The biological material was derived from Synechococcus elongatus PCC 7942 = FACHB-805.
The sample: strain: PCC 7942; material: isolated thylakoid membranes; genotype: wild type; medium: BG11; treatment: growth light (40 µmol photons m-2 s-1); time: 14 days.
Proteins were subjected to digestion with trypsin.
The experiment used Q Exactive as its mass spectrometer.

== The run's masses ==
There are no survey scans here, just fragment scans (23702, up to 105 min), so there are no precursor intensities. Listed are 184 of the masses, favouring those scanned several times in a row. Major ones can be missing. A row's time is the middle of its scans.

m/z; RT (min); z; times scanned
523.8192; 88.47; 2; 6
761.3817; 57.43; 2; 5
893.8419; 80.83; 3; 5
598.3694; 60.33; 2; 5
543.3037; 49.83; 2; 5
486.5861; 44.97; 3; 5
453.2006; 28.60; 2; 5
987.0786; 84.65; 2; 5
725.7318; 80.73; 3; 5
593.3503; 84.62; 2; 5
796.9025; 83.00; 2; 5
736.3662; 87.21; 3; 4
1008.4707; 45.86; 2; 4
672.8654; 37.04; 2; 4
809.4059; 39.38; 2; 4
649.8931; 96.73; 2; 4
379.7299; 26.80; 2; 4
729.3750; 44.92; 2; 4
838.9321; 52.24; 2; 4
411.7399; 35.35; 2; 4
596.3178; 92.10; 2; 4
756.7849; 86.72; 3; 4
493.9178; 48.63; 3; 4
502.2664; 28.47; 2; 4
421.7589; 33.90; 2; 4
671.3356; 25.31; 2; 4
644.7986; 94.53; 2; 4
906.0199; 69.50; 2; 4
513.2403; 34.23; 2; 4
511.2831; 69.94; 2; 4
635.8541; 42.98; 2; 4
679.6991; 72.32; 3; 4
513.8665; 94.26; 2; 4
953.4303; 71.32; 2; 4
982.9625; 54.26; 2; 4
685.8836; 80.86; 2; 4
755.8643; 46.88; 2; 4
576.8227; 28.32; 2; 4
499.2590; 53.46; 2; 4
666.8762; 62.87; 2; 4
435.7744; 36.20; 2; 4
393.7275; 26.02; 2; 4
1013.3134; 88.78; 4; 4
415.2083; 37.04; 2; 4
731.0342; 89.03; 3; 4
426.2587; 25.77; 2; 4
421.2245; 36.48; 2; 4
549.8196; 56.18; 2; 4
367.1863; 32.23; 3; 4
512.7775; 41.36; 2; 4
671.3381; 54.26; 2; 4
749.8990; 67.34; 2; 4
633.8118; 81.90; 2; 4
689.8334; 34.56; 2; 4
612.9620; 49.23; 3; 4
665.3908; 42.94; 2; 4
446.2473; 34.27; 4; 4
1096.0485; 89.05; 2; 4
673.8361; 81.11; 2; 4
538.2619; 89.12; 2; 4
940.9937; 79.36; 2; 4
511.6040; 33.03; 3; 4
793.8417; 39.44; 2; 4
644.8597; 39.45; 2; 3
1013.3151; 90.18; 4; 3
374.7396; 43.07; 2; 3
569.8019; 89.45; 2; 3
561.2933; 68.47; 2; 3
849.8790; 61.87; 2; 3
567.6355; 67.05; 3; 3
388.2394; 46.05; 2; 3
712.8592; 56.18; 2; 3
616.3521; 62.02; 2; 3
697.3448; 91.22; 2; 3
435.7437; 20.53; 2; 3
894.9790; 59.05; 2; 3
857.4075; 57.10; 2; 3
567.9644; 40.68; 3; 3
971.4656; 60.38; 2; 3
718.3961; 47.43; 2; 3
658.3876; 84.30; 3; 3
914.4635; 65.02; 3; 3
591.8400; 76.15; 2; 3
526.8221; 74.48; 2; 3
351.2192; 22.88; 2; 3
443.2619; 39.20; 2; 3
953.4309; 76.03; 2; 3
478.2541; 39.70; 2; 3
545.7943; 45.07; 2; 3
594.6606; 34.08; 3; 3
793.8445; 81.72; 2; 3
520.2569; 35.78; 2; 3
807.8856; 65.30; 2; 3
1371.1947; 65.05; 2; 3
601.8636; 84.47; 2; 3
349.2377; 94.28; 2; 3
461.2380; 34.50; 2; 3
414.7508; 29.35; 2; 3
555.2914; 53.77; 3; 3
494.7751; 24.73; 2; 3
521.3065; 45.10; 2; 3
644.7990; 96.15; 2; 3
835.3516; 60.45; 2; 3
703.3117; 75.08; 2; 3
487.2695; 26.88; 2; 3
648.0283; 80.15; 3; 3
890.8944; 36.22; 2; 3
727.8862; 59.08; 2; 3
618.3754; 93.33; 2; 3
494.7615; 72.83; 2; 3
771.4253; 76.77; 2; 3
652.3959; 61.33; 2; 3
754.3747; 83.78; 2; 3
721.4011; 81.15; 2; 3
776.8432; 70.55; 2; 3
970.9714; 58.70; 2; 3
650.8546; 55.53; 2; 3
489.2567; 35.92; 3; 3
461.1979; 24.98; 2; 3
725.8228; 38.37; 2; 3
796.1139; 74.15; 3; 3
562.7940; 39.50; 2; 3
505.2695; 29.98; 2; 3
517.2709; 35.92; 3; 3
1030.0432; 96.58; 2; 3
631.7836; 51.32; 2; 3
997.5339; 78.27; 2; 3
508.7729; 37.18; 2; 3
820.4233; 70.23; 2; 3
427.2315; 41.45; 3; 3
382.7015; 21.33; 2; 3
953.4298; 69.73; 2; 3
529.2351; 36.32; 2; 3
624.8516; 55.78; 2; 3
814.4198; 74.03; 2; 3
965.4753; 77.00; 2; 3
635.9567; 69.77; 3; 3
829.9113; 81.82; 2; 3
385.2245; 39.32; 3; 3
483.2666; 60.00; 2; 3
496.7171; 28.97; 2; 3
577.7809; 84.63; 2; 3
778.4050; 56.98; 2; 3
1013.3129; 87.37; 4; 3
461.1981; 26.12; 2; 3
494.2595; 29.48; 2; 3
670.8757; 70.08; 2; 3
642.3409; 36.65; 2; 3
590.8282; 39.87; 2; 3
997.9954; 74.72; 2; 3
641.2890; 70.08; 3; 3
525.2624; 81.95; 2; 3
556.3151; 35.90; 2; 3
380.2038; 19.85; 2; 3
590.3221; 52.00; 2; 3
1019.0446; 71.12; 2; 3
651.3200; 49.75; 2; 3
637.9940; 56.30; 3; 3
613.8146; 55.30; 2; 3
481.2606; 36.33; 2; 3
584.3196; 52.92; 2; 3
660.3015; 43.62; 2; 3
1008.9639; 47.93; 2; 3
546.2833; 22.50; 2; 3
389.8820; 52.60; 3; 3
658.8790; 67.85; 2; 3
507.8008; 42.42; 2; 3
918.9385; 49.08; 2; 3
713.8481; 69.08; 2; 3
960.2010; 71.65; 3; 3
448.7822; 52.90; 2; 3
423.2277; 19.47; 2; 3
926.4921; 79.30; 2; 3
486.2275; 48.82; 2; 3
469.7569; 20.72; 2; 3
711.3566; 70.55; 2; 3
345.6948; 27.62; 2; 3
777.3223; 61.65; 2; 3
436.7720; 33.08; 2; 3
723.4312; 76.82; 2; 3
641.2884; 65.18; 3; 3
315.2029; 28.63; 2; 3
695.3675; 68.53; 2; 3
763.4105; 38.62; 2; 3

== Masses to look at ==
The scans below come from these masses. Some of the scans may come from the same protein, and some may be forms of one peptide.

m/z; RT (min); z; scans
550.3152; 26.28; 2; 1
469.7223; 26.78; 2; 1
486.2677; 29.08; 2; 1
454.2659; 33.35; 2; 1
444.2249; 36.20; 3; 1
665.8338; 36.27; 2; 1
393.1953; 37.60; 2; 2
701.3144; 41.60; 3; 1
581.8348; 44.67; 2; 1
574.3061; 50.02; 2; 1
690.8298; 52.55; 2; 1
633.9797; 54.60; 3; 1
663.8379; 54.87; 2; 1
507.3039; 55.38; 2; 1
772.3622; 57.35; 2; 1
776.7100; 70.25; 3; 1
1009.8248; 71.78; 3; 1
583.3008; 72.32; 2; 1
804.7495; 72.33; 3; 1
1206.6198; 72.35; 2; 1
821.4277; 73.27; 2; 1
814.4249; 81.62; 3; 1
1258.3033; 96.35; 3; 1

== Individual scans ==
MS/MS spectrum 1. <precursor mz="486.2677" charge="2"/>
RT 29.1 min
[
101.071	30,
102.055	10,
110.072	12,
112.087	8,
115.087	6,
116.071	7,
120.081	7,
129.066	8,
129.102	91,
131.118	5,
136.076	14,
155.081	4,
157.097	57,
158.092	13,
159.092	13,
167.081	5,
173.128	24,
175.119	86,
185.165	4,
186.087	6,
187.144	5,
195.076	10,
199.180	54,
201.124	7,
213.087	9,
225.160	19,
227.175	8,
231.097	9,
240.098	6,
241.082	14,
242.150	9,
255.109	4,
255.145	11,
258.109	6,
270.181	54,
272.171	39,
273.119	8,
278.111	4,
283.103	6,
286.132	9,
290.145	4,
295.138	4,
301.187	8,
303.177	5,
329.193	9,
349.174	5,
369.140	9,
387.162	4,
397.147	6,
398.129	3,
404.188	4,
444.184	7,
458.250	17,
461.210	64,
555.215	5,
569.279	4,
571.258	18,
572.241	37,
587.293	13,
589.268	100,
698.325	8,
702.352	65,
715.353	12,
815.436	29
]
Peaks accounted for: 175.12 y1 +R, 290.15 y2 +D, 404.19 y3 +N, 461.21 y4 +G, 589.27 y5 +Q, 295.14 y5++, 702.35 y6 +I, 815.44 y7 +L, 157.10 b2 +GV, 270.18 b3 +L, 158.09 y1-NH3, 273.12 y2-NH3, 387.16 y3-NH3, 444.18 y4-NH3, 571.26 y5-H2O, 572.24 y5-NH3, 286.13 y5-H2O++, 129.10 a2, 186.09 internal QG, 199.18 internal LI-CO, 227.18 internal LI, 242.15 internal IQ, 101.07 imm Q, 112.09 imm R-NH3
Best match: GVLIQGNDR [0.99]
Source protein: Elongation factor G (fusA, Q31PV4)

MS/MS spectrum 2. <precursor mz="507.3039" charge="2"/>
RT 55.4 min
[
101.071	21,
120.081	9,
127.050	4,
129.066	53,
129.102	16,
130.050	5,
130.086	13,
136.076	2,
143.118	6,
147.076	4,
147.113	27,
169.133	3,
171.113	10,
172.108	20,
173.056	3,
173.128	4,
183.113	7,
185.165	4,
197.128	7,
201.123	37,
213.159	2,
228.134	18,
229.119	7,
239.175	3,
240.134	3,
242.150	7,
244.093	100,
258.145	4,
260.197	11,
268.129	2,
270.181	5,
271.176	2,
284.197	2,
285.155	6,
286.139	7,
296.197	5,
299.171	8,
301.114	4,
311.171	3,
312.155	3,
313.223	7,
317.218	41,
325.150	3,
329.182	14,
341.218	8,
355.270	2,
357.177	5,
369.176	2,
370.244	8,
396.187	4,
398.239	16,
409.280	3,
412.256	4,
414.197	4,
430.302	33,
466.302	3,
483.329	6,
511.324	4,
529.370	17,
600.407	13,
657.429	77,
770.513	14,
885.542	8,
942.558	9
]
Peaks accounted for: 147.11 y1 +K, 260.20 y2 +L, 317.22 y3 +G, 430.30 y4 +L, 529.37 y5 +V, 600.41 y6 +A, 657.43 y7 +G, 770.51 y8 +L, 885.54 y9 +D, 942.56 y10 +G, 129.07 b2 +AG, 244.09 b3 +D, 357.18 b4 +L, 414.20 b5 +G, 129.10 y1-H2O, 130.09 y1-NH3, 396.19 b5-H2O, 101.07 a2, 329.18 a4, 143.12 internal LG-CO, 171.11 internal LG, 173.06 internal GD, 185.17 internal VL-CO, 201.12 internal DL-CO, 213.16 internal VL, 228.13 internal GAV, 229.12 internal DL, 242.15 internal LGA, 270.18 internal VLG, 284.20 internal AVL, 286.14 internal GDL, 341.22 internal LGAV
Best match: AGDLGAVLGLK [0.99]
Source protein: Elongation factor G (fusA, Q31PV4)

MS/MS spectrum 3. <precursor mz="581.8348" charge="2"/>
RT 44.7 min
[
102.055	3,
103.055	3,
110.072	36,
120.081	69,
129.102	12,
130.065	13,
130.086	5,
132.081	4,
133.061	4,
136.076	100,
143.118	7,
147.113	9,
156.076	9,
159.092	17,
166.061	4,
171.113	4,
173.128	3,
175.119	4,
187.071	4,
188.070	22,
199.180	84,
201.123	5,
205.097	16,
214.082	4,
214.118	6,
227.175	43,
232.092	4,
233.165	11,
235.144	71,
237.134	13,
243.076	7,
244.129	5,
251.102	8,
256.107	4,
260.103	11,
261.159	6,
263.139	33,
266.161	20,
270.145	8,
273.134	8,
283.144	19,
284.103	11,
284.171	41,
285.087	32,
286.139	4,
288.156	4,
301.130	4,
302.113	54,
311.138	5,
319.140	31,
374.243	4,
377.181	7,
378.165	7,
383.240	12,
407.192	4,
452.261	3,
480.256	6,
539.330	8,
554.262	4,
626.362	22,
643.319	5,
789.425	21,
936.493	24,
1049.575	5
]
Peaks accounted for: 147.11 y1 +K, 284.17 y2 +H, 383.24 y3 +V, 539.33 y5 +GV, 626.36 y6 +S, 789.43 y7 +Y, 936.49 y8 +F, 1049.58 y9 +L, 227.18 b2 +IL, 374.24 b3 +F, 129.10 y1-H2O, 130.09 y1-NH3, 266.16 y2-H2O, 199.18 a2, 233.17 internal LF-CO, 237.13 internal VH, 244.13 internal SGV, 251.10 internal YS, 261.16 internal LF, 283.14 internal FY-CO, 311.14 internal FY, 407.19 internal YSGV, 110.07 imm H, 120.08 imm F, 136.08 imm Y
Best match: ILFYSGVVHK [0.99]
Source protein: Elongation factor G (fusA, Q31PV4)

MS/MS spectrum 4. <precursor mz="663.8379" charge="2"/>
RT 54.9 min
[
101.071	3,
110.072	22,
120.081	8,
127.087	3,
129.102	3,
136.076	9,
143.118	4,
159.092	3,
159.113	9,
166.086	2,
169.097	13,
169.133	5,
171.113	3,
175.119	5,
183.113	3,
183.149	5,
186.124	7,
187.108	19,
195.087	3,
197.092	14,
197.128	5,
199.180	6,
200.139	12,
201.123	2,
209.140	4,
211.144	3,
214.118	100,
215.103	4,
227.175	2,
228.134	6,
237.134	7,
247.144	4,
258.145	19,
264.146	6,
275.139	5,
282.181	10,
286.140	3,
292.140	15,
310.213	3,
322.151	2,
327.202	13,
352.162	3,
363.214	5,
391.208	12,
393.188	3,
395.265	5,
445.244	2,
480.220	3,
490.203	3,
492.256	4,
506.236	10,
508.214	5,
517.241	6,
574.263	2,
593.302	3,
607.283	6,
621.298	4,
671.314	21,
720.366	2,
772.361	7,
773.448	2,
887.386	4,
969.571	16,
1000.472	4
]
Peaks accounted for: 166.09 y1 +F, 517.24 y4 +HVD, 574.26 y5 +G, 671.31 y6 +P, 772.36 y7 +T, 887.39 y8 +D, 1000.47 y9 +I, 214.12 b2 +VN, 327.20 b3 +I, 197.09 b2-NH3, 186.12 a2, 187.11 internal VD-CO, 195.09 internal GH, 199.18 internal II-CO, 200.14 internal NI-CO, 209.14 internal HV-CO, 215.10 internal VD, 227.18 internal II, 228.13 internal NI, 237.13 internal HV, 292.14 internal PGH, 352.16 internal HVD, 391.21 internal PGHV, 393.19 internal TPGH, 506.24 internal PGHVD, 110.07 imm H, 120.08 imm F
Best match: VNIIDTPGHVDF [0.99]
Source protein: Elongation factor G (fusA, Q31PV4)

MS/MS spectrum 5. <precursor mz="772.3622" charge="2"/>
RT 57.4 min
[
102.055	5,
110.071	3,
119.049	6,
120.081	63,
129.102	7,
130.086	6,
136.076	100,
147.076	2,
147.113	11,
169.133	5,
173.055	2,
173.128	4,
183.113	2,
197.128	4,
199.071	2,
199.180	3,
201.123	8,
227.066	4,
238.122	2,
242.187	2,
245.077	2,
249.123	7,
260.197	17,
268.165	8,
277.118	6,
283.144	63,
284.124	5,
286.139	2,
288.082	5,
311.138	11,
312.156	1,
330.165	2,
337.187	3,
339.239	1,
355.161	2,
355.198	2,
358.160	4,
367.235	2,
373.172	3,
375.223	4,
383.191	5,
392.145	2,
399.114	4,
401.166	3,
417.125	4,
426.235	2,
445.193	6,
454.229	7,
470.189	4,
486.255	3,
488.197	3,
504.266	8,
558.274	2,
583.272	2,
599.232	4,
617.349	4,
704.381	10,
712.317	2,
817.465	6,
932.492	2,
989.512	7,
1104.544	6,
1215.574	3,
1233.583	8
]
Peaks accounted for: 147.11 y1 +K, 260.20 y2 +I, 375.22 y3 +D, 504.27 y4 +E, 617.35 y5 +I, 704.38 y6 +S, 817.47 y7 +L, 932.49 y8 +D, 989.51 y9 +G, 1104.54 y10 +D, 1233.58 y11 +E, 311.14 b2 +YF, 129.10 y1-H2O, 130.09 y1-NH3, 242.19 y2-H2O, 486.26 y4-H2O, 1215.57 y11-H2O, 283.14 a2, 173.06 internal DG, 173.13 internal LS-CO, 183.11 internal LS-H2O, 201.12 internal LS, 227.07 internal ED-H2O, 245.08 internal ED, 249.12 internal FE-CO, 277.12 internal FE, 286.14 internal GDL, 288.08 internal DGD, 312.16 internal SIE-H2O, 330.17 internal SIE, 358.16 internal IED, 373.17 internal GDLS, 392.15 internal FED, 401.17 internal DGDL, 417.13 internal EDGD, 445.19 internal SIED, 102.06 imm E, 120.08 imm F, 136.08 imm Y
Best match: YFEDGDLSIEDIK [0.99]
Source protein: Elongation factor G (fusA, Q31PV4)

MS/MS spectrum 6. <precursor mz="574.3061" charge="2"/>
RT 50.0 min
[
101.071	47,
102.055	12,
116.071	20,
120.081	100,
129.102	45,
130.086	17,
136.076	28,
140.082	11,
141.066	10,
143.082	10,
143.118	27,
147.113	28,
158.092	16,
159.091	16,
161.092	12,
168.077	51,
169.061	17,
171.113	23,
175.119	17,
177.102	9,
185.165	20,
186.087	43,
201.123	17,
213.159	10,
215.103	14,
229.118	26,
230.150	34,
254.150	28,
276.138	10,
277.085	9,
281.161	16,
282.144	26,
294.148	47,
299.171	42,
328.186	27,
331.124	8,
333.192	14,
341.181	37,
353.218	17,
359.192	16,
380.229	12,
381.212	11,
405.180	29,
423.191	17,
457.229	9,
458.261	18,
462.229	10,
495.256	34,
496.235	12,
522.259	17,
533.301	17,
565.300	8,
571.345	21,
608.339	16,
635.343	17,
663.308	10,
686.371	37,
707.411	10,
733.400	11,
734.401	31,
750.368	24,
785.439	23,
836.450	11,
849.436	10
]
Peaks accounted for: 147.11 y1 +K, 294.15 y2 +M[Oxidation], 423.19 y3 +E, 522.26 y4 +V, 635.34 y5 +L, 750.37 y6 +D, 849.44 y7 +V, 186.09 b2 +QG, 299.17 b3 +I, 129.10 y1-H2O, 130.09 y1-NH3, 230.15 y2-CH4SO, 276.14 y2-H2O, 359.19 y3-CH4SO, 405.18 y3-H2O, 458.26 y4-CH4SO, 571.35 y5-CH4SO, 686.37 y6-CH4SO, 785.44 y7-CH4SO, 168.08 b2-H2O, 169.06 b2-NH3, 281.16 b3-H2O, 282.14 b3-NH3, 380.23 b4-H2O, 381.21 b4-NH3, 495.26 b5-H2O, 496.24 b5-NH3, 608.34 b6-H2O, 707.41 b7-H2O, 836.45 b8-H2O, 101.07 a1, 158.09 a2, 565.30 precursor-H2O++, 143.12 internal GI-CO, 171.11 internal GI, 185.17 internal IV-CO, 201.12 internal DL-CO, 213.16 internal IV, 215.10 internal VD, 229.12 internal DL, 277.09 internal EM[Oxidation], 328.19 internal IVD, 457.23 internal DLVE, 102.06 imm E
Best match: QGIVDLVEM[Oxidation]K [0.99]
Source protein: Elongation factor G (fusA, Q31PV4)

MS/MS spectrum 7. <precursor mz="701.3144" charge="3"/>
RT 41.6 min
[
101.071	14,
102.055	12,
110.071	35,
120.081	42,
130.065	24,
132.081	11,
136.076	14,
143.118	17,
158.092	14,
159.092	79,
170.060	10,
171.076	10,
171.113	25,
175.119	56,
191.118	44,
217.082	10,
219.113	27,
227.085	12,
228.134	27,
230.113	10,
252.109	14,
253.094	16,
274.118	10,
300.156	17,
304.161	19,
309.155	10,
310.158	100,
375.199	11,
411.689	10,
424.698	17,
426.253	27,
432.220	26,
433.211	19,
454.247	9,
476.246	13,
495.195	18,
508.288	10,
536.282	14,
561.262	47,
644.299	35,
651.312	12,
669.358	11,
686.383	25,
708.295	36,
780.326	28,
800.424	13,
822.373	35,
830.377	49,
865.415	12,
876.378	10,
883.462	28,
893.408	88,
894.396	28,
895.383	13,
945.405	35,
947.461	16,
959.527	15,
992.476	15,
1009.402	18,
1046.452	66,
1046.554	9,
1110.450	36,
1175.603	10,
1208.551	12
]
Peaks accounted for: 175.12 y1 +R, 304.16 y2 +E, 432.22 y3 +Q, 561.26 y4 +E, 708.30 y5 +M[Oxidation], 1009.40 y7 +DW, 1110.45 y8 +T, 171.11 b2 +IG, 300.16 b3 +E, 536.28 b5 +VH, 651.31 b6 +D, 822.37 b8 +GN, 411.69 b8++, 893.41 b9 +A, 992.48 b10 +V, 1208.55 b12 +TD, 158.09 y1-NH3, 644.30 y5-CH4SO, 830.38 y6-CH4SO, 945.41 y7-CH4SO, 1046.45 y8-CH4SO, 876.38 b9-NH3, 143.12 a2, 865.42 a9, 217.08 internal TD, 253.09 internal HD, 101.07 imm Q, 102.06 imm E, 110.07 imm H, 159.09 imm W
Best match: IGEVHDGNAVTDWM[Oxidation]EQER [0.99]
Source protein: Elongation factor G (fusA, Q31PV4)
Probably co-isolated: VQESPTGPVGYIR, charge 2, m/z 701.87; its peaks: 228.13 b2, 508.29 y4, 959.53 y9, 1046.55 y10, 1175.60 y11

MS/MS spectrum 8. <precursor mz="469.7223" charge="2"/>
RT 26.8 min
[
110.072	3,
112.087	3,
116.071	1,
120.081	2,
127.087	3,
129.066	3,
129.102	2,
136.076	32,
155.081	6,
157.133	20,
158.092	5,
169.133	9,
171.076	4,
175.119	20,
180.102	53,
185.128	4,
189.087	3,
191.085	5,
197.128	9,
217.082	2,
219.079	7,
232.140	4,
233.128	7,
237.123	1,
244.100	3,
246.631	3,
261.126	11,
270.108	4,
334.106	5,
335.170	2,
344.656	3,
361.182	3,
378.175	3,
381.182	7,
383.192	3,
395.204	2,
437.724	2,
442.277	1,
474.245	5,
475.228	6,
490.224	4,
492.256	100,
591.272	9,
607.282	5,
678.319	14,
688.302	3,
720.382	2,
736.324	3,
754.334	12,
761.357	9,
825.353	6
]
Peaks accounted for: 175.12 y1 +R, 232.14 y2 +G, 395.20 y3 +Y, 492.26 y4 +P, 246.63 y4++, 607.28 y5 +D, 678.32 y6 +A, 825.35 y7 +M[Oxidation], 261.13 b2 +IM[Oxidation], 158.09 y1-NH3, 378.18 y3-NH3, 474.25 y4-H2O, 475.23 y4-NH3, 761.36 y7-CH4SO, 197.13 b2-CH4SO, 383.19 b4-CH4SO, 233.13 a2, 437.72 precursor-CH4SO++, 191.09 internal M[Oxidation]A-CO, 219.08 internal M[Oxidation]A, 334.11 internal M[Oxidation]AD, 112.09 imm R-NH3, 136.08 imm Y
Best match: IM[Oxidation]ADPYGR [0.99]
Source protein: Elongation factor G (fusA, Q31PV4)

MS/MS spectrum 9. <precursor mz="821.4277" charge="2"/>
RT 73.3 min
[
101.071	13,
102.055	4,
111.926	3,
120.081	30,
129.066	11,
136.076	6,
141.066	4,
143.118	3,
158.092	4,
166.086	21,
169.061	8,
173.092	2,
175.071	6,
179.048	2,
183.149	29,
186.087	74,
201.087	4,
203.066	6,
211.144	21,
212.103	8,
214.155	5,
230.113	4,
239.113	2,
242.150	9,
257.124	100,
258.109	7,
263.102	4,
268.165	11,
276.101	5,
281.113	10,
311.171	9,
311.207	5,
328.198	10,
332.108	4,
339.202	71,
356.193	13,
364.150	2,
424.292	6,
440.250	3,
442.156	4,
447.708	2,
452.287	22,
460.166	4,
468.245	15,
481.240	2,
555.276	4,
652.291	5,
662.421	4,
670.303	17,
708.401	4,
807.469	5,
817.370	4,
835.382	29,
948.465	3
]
Peaks accounted for: 166.09 y1 +F, 281.11 y2 +D, 835.38 y8, 948.47 y9 +I, 186.09 b2 +AN, 257.12 b3 +A, 356.19 b4 +V, 807.47 b8, 263.10 y2-H2O, 817.37 y8-H2O, 169.06 b2-NH3, 239.11 b3-H2O, 158.09 a2, 328.20 a4, 129.07 internal GA, 173.09 internal AE-CO, 175.07 internal SD-CO, 183.15 internal PI-CO, 201.09 internal AE, 203.07 internal SD, 211.14 internal PI, 214.16 internal IQ-CO, 242.15 internal IQ, 258.11 internal GAE, 268.17 internal AVP, 332.11 internal ESD, 339.20 internal PIQ, 452.29 internal PIQI, 468.25 internal PIGAE, 555.28 internal PIGAES, 662.42 internal PIQIPI, 101.07 imm Q, 102.06 imm E, 120.08 imm F
Best match: ANAVPIQIPIGAESDF [0.90]
Source protein: Elongation factor G (fusA, Q31PV4)

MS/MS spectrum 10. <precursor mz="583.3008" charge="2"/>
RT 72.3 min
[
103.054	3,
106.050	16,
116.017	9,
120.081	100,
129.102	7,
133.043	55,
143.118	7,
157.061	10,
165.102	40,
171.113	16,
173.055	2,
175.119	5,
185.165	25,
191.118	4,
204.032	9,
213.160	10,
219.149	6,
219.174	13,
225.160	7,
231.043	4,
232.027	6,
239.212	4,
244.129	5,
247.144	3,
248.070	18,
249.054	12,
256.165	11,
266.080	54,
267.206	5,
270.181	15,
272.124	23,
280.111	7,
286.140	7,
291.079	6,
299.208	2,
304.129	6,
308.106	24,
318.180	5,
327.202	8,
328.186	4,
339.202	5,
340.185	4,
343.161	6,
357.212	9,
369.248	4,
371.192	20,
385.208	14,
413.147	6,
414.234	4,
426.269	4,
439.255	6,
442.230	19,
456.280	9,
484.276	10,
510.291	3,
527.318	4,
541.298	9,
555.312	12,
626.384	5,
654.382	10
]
Peaks accounted for: 106.05 y1 +S, 266.08 y2 +C[Carbamidomethyl], 413.15 y3 +F, 213.16 b2 +VL, 328.19 b3 +D, 385.21 b4 +G, 484.28 b5 +V, 654.38 b7 +VA, 248.07 y2-H2O, 185.17 a2, 357.21 a4, 456.28 a5, 626.38 a7, 256.17 internal GVV, 270.18 internal VVA, 272.12 internal DGV, 286.14 internal LDG, 318.18 internal AVF, 327.20 internal GVVA, 369.25 internal VVAV, 371.19 internal DGVV, 120.08 imm F, 133.04 imm C(cam)
Best match: VLDGVVAVFC[Carbamidomethyl]S [0.99]
Source protein: Elongation factor G (fusA, Q31PV4)

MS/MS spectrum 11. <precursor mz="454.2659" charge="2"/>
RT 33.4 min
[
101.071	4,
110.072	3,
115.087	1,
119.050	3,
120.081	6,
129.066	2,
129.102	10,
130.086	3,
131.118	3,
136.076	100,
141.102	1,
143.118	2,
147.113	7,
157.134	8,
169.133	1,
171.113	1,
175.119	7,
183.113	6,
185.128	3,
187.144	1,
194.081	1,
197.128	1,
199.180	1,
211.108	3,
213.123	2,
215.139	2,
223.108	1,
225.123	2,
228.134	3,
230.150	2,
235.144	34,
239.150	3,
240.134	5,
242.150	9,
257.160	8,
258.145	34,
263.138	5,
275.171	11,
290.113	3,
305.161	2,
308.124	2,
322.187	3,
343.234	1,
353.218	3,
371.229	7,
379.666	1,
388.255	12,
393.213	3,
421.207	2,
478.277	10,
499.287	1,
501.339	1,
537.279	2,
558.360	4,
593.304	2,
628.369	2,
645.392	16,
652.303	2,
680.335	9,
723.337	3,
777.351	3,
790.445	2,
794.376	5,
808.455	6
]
Peaks accounted for: 147.11 y1 +K, 275.17 y2 +Q, 388.26 y3 +L, 501.34 y4 +I, 558.36 y5 +G, 645.39 y6 +S, 808.46 y7 +Y, 263.14 b2 +VY, 129.10 y1-H2O, 130.09 y1-NH3, 257.16 y2-H2O, 258.15 y2-NH3, 371.23 y3-NH3, 628.37 y6-NH3, 790.45 y7-H2O, 235.14 a2, 143.12 internal GI-CO, 171.11 internal GI, 242.15 internal LQ, 290.11 internal YSG-H2O, 308.12 internal YSG, 421.21 internal YSGI, 101.07 imm Q, 136.08 imm Y
Best match: VYSGILQK [0.99]
Source protein: Elongation factor G (fusA, Q31PV4)

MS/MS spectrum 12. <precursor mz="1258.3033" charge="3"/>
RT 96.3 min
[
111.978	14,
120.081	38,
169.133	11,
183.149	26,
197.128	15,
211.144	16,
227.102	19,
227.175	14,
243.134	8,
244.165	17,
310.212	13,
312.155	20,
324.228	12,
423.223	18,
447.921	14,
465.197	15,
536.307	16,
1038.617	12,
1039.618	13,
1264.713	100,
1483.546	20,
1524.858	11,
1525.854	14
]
Peaks accounted for: 244.17 y2 +PK, 1038.62 y10, 1264.71 y12 +PE, 1524.86 y14 +FI, 465.20 b4, 169.13 internal PV-CO, 183.15 internal PI-CO, 197.13 internal PV, 211.14 internal PI, 227.10 internal PE, 227.18 internal II, 243.13 internal LE, 310.21 internal PVI, 324.23 internal PII, 423.22 internal PEPV, 536.31 internal PEPVI, 120.08 imm F, 1039.62 y10 iso1, 1525.85 y14 iso1
Best match: DTFTGDTLC[Carbamidomethyl]DDQNPIILESLFIPEPVISVAVEPK [0.60]
Source protein: Elongation factor G (fusA, Q31PV4), if the peptide is right

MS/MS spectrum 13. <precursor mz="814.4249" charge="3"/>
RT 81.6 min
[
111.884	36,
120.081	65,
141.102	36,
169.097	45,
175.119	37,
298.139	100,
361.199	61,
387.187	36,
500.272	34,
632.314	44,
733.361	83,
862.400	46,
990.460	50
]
Peaks accounted for: 175.12 y1 +R, 361.20 y2 +W, 632.31 y5 +AAE, 733.36 y6 +T, 862.40 y7 +E, 990.46 y8 +Q, 387.19 b4, 500.27 b5 +I, 141.10 internal PA-CO, 169.10 internal PA, 298.14 internal PAE
Best match: LGTDILVTDIPAELQETAAEWR [0.90]
Source protein: Elongation factor G (fusA, Q31PV4)

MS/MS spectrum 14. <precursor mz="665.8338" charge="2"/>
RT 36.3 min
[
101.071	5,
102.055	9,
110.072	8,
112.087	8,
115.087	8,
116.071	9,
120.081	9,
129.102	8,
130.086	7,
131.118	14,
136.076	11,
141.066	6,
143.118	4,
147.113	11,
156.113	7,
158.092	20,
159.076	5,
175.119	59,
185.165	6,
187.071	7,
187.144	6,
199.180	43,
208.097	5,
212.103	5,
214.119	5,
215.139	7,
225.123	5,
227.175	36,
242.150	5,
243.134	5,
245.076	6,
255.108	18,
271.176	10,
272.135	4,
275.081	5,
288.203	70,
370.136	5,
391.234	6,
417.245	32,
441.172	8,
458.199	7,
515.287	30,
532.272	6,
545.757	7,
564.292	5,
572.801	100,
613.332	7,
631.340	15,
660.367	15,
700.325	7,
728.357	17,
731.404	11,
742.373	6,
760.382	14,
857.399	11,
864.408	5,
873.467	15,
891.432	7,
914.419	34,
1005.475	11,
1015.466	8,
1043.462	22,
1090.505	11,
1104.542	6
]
Peaks accounted for: 175.12 y1 +R, 288.20 y2 +L, 417.25 y3 +E, 532.27 y4 +D, 631.34 y5 +V, 760.38 y6 +E, 873.47 y7 +I, 515.29 y8++ +R, 572.80 y9++ +D, 187.07 b2 +AD, 458.20 b4 +DR, 700.33 b6 +IE, 914.42 b8 +VD, 1043.46 b9 +E, 158.09 y1-NH3, 271.18 y2-NH3, 613.33 y5-H2O, 742.37 y6-H2O, 564.29 y9-NH3++, 441.17 b4-NH3, 159.08 a2, 1015.47 a9, 215.14 internal IE-CO, 225.12 internal IE-H2O, 243.13 internal IE, 245.08 internal DE, 272.14 internal DR, 102.06 imm E, 112.09 imm R-NH3
Best match: ADDRIEVDELR [0.99]
Source protein: Elongation factor G (fusA, Q31PV4)

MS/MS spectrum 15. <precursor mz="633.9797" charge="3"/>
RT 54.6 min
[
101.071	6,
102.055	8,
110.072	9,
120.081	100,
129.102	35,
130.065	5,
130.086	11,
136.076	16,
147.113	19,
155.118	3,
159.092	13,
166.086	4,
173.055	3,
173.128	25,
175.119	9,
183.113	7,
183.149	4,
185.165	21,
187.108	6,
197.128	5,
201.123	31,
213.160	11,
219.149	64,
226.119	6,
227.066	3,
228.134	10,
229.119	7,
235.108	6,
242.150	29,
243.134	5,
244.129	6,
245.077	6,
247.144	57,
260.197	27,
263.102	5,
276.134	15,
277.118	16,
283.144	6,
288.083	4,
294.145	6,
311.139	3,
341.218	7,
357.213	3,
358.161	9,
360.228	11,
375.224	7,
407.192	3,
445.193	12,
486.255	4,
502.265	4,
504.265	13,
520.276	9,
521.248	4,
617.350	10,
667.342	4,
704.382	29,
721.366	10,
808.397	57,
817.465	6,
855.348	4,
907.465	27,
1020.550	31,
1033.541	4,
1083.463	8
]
Relative to scan 5, this peptide measures about 356.21 Da heavier. Recurring here: scan 5's y1, y2, y3, y4, y5, y6 and y7. Moved by the same mass: scan 5's b2 to 667.34 (b5 here).
Peaks accounted for: 147.11 y1 +K, 260.20 y2 +I, 375.22 y3 +D, 504.27 y4 +E, 617.35 y5 +I, 704.38 y6 +S, 817.47 y7 +L, 229.12 b2 +LD, 357.21 b3 +K, 520.28 b4 +Y, 667.34 b5 +F, 1083.46 b9, 129.10 y1-H2O, 130.09 y1-NH3, 486.26 y4-H2O, 502.27 b4-H2O, 201.12 a2, 288.08 internal DGD, 358.16 internal IED, 407.19 internal DKY, 445.19 internal SIED, 102.06 imm E, 120.08 imm F, 136.08 imm Y
Best match: LDKYFEDGDLSIEDIK [0.99]
Source protein: Elongation factor G (fusA, Q31PV4)

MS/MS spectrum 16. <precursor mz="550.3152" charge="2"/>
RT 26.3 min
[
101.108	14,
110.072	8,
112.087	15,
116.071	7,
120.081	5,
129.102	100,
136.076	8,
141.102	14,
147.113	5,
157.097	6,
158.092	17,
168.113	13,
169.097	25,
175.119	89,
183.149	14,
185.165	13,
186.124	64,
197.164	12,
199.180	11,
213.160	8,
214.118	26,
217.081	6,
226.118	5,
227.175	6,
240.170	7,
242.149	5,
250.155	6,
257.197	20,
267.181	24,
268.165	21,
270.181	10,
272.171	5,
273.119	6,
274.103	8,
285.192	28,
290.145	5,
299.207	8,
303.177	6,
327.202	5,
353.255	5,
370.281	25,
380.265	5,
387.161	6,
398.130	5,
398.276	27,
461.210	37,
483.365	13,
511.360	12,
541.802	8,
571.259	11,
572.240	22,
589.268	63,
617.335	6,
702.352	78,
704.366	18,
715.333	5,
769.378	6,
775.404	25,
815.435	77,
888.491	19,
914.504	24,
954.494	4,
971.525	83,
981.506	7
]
Against scan 1, this peptide measures about 128.10 Da heavier. Shared peaks include scan 1's y1, y2, y4, y5, y6 and y7. Shifted by that mass: that scan's b2 to 285.19 (b3 here), b3 to 398.28 (b4 here).
Peaks accounted for: 175.12 y1 +R, 290.15 y2 +D, 461.21 y4 +GN, 589.27 y5 +Q, 702.35 y6 +I, 815.44 y7 +L, 914.50 y8 +V, 971.53 y9 +G, 186.12 b2 +KG, 285.19 b3 +V, 398.28 b4 +L, 511.36 b5 +I, 158.09 y1-NH3, 273.12 y2-NH3, 387.16 y3-NH3, 571.26 y5-H2O, 572.24 y5-NH3, 954.49 y9-NH3, 168.11 b2-H2O, 169.10 b2-NH3, 267.18 b3-H2O, 268.17 b3-NH3, 380.27 b4-H2O, 101.11 a1, 257.20 a3, 370.28 a4, 483.37 a5, 541.80 precursor-NH3++, 129.10 internal GV-CO, 157.10 internal GV, 185.17 internal VL-CO, 199.18 internal LI-CO, 213.16 internal VL, 227.18 internal LI, 242.15 internal IQ, 270.18 internal GVL, 112.09 imm R-NH3
Best match: KGVLIQGNDR [0.99]
Source protein: Elongation factor G (fusA, Q31PV4)

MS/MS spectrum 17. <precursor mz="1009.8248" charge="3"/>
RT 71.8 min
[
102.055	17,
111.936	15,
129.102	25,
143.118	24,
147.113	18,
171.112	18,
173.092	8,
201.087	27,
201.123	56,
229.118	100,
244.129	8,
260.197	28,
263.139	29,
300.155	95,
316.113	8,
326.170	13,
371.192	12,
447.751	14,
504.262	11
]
Compared with scan 15, the neutral mass is about 1127.54 Da heavier. Shared peaks include scan 15's y1, y2 and y4.
Peaks accounted for: 147.11 y1 +K, 260.20 y2 +I, 504.26 y4 +ED, 229.12 b2 +VE, 300.16 b3 +A, 129.10 y1-H2O, 201.12 a2, 143.12 internal AV-CO, 171.11 internal AV, 173.09 internal EA-CO, 201.09 internal EA, 244.13 internal DK, 316.11 internal DEA, 371.19 internal EAVA, 102.06 imm E
Best match: VEAVAETDEALLDKYFEDGDLSIEDIK [0.60]
Source protein: Elongation factor G (fusA, Q31PV4), if the peptide is right

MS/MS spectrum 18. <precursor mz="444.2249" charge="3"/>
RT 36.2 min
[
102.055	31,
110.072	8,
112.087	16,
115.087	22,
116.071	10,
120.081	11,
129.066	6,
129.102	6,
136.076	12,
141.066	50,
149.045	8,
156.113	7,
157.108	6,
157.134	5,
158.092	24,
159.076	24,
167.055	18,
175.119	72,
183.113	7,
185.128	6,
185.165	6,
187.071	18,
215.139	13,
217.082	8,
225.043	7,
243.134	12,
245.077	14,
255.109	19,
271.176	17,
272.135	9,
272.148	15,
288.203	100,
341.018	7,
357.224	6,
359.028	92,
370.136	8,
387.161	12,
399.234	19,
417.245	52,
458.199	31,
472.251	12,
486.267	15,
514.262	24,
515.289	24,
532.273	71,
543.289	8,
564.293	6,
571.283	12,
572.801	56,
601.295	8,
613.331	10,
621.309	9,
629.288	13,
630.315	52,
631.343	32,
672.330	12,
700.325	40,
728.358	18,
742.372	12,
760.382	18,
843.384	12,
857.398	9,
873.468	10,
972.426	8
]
Same neutral mass as scan 14, in a different charge state and at about the same time. The peaks in common include that scan's y2, y3, y4, y5, y6, y7, y8++ and y9++.
Peaks accounted for: 175.12 y1 +R, 288.20 y2 +L, 417.25 y3 +E, 532.27 y4 +D, 631.34 y5 +V, 760.38 y6 +E, 873.47 y7 +I, 515.29 y8++ +R, 572.80 y9++ +D, 630.32 y10++ +D, 187.07 b2 +AD, 458.20 b4 +DR, 571.28 b5 +I, 700.33 b6 +E, 157.11 y1-H2O, 158.09 y1-NH3, 271.18 y2-NH3, 399.23 y3-H2O, 514.26 y4-H2O, 613.33 y5-H2O, 742.37 y6-H2O, 564.29 y9-NH3++, 621.31 y10-H2O++, 159.08 a2, 543.29 a5, 672.33 a6, 215.14 internal IE-CO, 217.08 internal DE-CO, 243.13 internal IE, 245.08 internal DE, 272.14 internal DR, 387.16 internal DDR, 102.06 imm E, 112.09 imm R-NH3
Best match: ADDRIEVDELR [0.99]
Source protein: Elongation factor G (fusA, Q31PV4)

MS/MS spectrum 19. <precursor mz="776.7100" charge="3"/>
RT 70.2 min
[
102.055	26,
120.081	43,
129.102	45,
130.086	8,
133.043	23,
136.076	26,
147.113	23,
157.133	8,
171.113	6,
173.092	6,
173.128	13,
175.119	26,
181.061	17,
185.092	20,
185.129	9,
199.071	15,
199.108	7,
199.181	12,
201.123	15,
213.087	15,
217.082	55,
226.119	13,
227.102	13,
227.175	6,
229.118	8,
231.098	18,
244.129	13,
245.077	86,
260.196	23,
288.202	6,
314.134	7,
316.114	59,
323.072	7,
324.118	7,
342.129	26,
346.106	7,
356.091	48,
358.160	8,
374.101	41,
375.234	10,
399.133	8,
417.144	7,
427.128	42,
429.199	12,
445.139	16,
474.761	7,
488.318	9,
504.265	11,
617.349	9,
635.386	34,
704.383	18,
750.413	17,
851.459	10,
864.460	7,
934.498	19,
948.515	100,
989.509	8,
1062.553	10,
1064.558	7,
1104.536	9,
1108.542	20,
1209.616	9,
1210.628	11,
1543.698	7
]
Against scan 15, the neutral mass is about 428.19 Da heavier. Shared peaks include that scan's y1, y2, y4, y5 and y6.
Peaks accounted for: 147.11 y1 +K, 260.20 y2 +I, 504.27 y4 +ED, 617.35 y5 +I, 704.38 y6 +S, 989.51 y9 +GDL, 1104.54 y10 +D, 1543.70 y13 +YFE, 245.08 b2 +DE, 316.11 b3 +A, 429.20 b4 +L, 129.10 y1-H2O, 130.09 y1-NH3, 217.08 a2, 358.16 internal IED, 102.06 imm E, 120.08 imm F, 136.08 imm Y
Best match: DEALLDKYFEDGDLSIEDIK [0.99]
Source protein: Elongation factor G (fusA, Q31PV4)

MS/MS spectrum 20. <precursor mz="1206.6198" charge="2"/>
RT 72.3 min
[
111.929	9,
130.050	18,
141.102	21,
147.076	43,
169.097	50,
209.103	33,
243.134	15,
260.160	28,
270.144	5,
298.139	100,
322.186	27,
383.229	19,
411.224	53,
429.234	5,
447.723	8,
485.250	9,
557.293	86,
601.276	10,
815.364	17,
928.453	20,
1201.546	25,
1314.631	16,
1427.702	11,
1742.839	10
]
Peaks accounted for: 147.08 y1 +Q, 260.16 y2 +L, 557.29 y5 +PAE, 209.10 b2 +AH, 322.19 b3 +I, 485.25 b4 +Y, 815.36 b7 +TND, 928.45 b8 +L, 1201.55 b11 +GTD, 601.28 b11++, 1314.63 b12 +I, 1427.70 b13 +L, 130.05 y1-NH3, 243.13 y2-NH3, 141.10 internal PA-CO, 169.10 internal PA, 298.14 internal PAE, 411.22 internal IPAE, 429.23 internal LVTD
Best match: AHIYTNDLGTDILVTDIPAELQ [0.99]
Source protein: Elongation factor G (fusA, Q31PV4)

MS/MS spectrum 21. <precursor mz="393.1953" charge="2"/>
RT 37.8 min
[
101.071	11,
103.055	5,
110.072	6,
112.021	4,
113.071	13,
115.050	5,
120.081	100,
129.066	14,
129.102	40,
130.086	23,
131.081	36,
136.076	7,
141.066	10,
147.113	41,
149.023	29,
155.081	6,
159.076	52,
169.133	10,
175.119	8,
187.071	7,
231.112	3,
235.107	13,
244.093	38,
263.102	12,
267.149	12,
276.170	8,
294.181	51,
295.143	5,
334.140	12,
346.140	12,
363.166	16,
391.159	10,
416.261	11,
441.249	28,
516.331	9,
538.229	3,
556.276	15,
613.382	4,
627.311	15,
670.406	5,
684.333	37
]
Peaks accounted for: 147.11 y1 +K, 294.18 y2 +F, 441.25 y3 +F, 556.28 y4 +D, 627.31 y5 +A, 684.33 y6 +G, 159.08 b2 +TG, 129.10 y1-H2O, 130.09 y1-NH3, 276.17 y2-H2O, 141.07 b2-H2O, 131.08 a2, 101.07 internal GA-CO, 129.07 internal GA, 187.07 internal AD, 235.11 internal DF-CO, 244.09 internal GAD, 263.10 internal DF, 267.15 internal FF-CO, 295.14 internal FF, 334.14 internal ADF, 391.16 internal GADF, 120.08 imm F
Best match: TGADFFK [0.99]
Source protein: Elongation factor G (fusA, Q31PV4)

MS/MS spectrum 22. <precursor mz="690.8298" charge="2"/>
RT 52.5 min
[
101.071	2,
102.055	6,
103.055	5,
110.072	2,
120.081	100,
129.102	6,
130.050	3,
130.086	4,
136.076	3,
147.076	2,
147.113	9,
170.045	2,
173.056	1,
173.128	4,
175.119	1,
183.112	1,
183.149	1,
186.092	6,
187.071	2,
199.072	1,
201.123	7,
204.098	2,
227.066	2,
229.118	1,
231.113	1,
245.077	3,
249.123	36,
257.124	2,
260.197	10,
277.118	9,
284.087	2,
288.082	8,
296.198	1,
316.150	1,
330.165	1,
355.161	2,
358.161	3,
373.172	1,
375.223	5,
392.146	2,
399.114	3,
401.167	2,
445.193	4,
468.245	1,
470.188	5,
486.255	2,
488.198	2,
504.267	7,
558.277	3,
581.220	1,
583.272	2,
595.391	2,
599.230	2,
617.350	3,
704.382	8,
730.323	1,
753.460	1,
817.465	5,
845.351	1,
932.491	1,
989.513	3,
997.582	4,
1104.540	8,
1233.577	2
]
Relative to scan 5, the neutral mass is about 163.06 Da lighter. Shared peaks include that scan's y4, y5, y6, y7, y8, y9, y10 and y11.
Peaks accounted for: 147.11 y1 +K, 260.20 y2 +I, 375.22 y3 +D, 504.27 y4 +E, 617.35 y5 +I, 704.38 y6 +S, 817.47 y7 +L, 932.49 y8 +D, 989.51 y9 +G, 1104.54 y10 +D, 1233.58 y11 +E, 277.12 b2 +FE, 392.15 b3 +D, 129.10 y1-H2O, 130.09 y1-NH3, 486.26 y4-H2O, 249.12 a2, 173.06 internal DG, 173.13 internal LS-CO, 183.11 internal LS-H2O, 201.12 internal LS, 227.07 internal ED-H2O, 229.12 internal DL, 245.08 internal ED, 288.08 internal DGD, 316.15 internal DLS, 330.17 internal SIE, 358.16 internal IED, 373.17 internal GDLS, 401.17 internal DGDL, 445.19 internal SIED, 102.06 imm E, 120.08 imm F
Best match: FEDGDLSIEDIK [0.99]
Source protein: Elongation factor G (fusA, Q31PV4)

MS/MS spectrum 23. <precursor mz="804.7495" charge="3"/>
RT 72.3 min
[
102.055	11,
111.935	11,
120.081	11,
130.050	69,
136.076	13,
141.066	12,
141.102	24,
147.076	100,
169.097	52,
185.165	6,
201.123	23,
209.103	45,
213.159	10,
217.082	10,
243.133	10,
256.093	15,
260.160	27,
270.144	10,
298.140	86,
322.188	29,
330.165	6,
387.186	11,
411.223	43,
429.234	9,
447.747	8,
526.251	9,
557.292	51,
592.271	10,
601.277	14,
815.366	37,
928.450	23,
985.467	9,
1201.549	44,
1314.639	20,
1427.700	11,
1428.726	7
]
The same neutral mass as scan 20, at another charge and at about the same time. The peaks in common include that scan's b8, b11, b11++, b12, b13, y1, y2 and y5.
Peaks accounted for: 147.08 y1 +Q, 260.16 y2 +L, 557.29 y5 +PAE, 209.10 b2 +AH, 322.19 b3 +I, 815.37 b7, 928.45 b8 +L, 985.47 b9 +G, 1201.55 b11 +TD, 601.28 b11++, 1314.64 b12 +I, 1427.70 b13 +L, 130.05 y1-NH3, 592.27 b11-H2O++, 141.10 internal PA-CO, 169.10 internal PA, 185.17 internal LV-CO, 201.12 internal VT, 213.16 internal LV, 217.08 internal TD, 243.13 internal EL, 298.14 internal PAE, 330.17 internal TDI, 387.19 internal DLGT, 411.22 internal IPAE, 429.23 internal LVTD, 102.06 imm E, 136.08 imm Y
Best match: AHIYTNDLGTDILVTDIPAELQ [0.99]
Source protein: Elongation factor G (fusA, Q31PV4)

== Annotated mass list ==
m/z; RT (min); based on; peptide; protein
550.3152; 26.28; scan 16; KGVLIQGNDR; fusA
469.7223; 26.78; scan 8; IM[Oxidation]ADPYGR; fusA
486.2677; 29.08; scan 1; GVLIQGNDR; fusA
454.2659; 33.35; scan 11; VYSGILQK; fusA
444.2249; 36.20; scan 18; ADDRIEVDELR; fusA
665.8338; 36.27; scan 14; ADDRIEVDELR; fusA
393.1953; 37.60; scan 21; TGADFFK; fusA
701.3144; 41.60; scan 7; IGEVHDGNAVTDWM[Oxidation]EQER; fusA
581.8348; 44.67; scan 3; ILFYSGVVHK; fusA
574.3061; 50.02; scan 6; QGIVDLVEM[Oxidation]K; fusA
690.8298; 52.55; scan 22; FEDGDLSIEDIK; fusA
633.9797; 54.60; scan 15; LDKYFEDGDLSIEDIK; fusA
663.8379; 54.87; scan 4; VNIIDTPGHVDF; fusA
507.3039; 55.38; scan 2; AGDLGAVLGLK; fusA
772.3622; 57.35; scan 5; YFEDGDLSIEDIK; fusA
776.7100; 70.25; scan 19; DEALLDKYFEDGDLSIEDIK; fusA
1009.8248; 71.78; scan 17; VEAVAETDEALLDKYFEDGDLSIEDIK (uncertain); fusA, if the peptide is right
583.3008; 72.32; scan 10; VLDGVVAVFC[Carbamidomethyl]S; fusA
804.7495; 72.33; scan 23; AHIYTNDLGTDILVTDIPAELQ; fusA
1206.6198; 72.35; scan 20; AHIYTNDLGTDILVTDIPAELQ; fusA
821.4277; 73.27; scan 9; ANAVPIQIPIGAESDF; fusA
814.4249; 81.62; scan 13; LGTDILVTDIPAELQETAAEWR; fusA
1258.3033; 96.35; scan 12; DTFTGDTLC[Carbamidomethyl]DDQNPIILESLFIPEPVISVAVEPK (uncertain); fusA, if the peptide is right

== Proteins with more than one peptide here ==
- Scans 1, 2, 3, 4, 5, 6, 7, 8, 9, 10, 11, 13, 14, 15, 16, 18, 19, 20, 21, 22 and 23: 19 peptides of Elongation factor G (fusA, Q31PV4). These scans cover residues 30-57, 77-88, 98-108, 140-146, 157-211, 222-241, 246-255, 317-324, 330-337 and 360-381 of its 694 residues. Scans 12 and 17 may belong here too.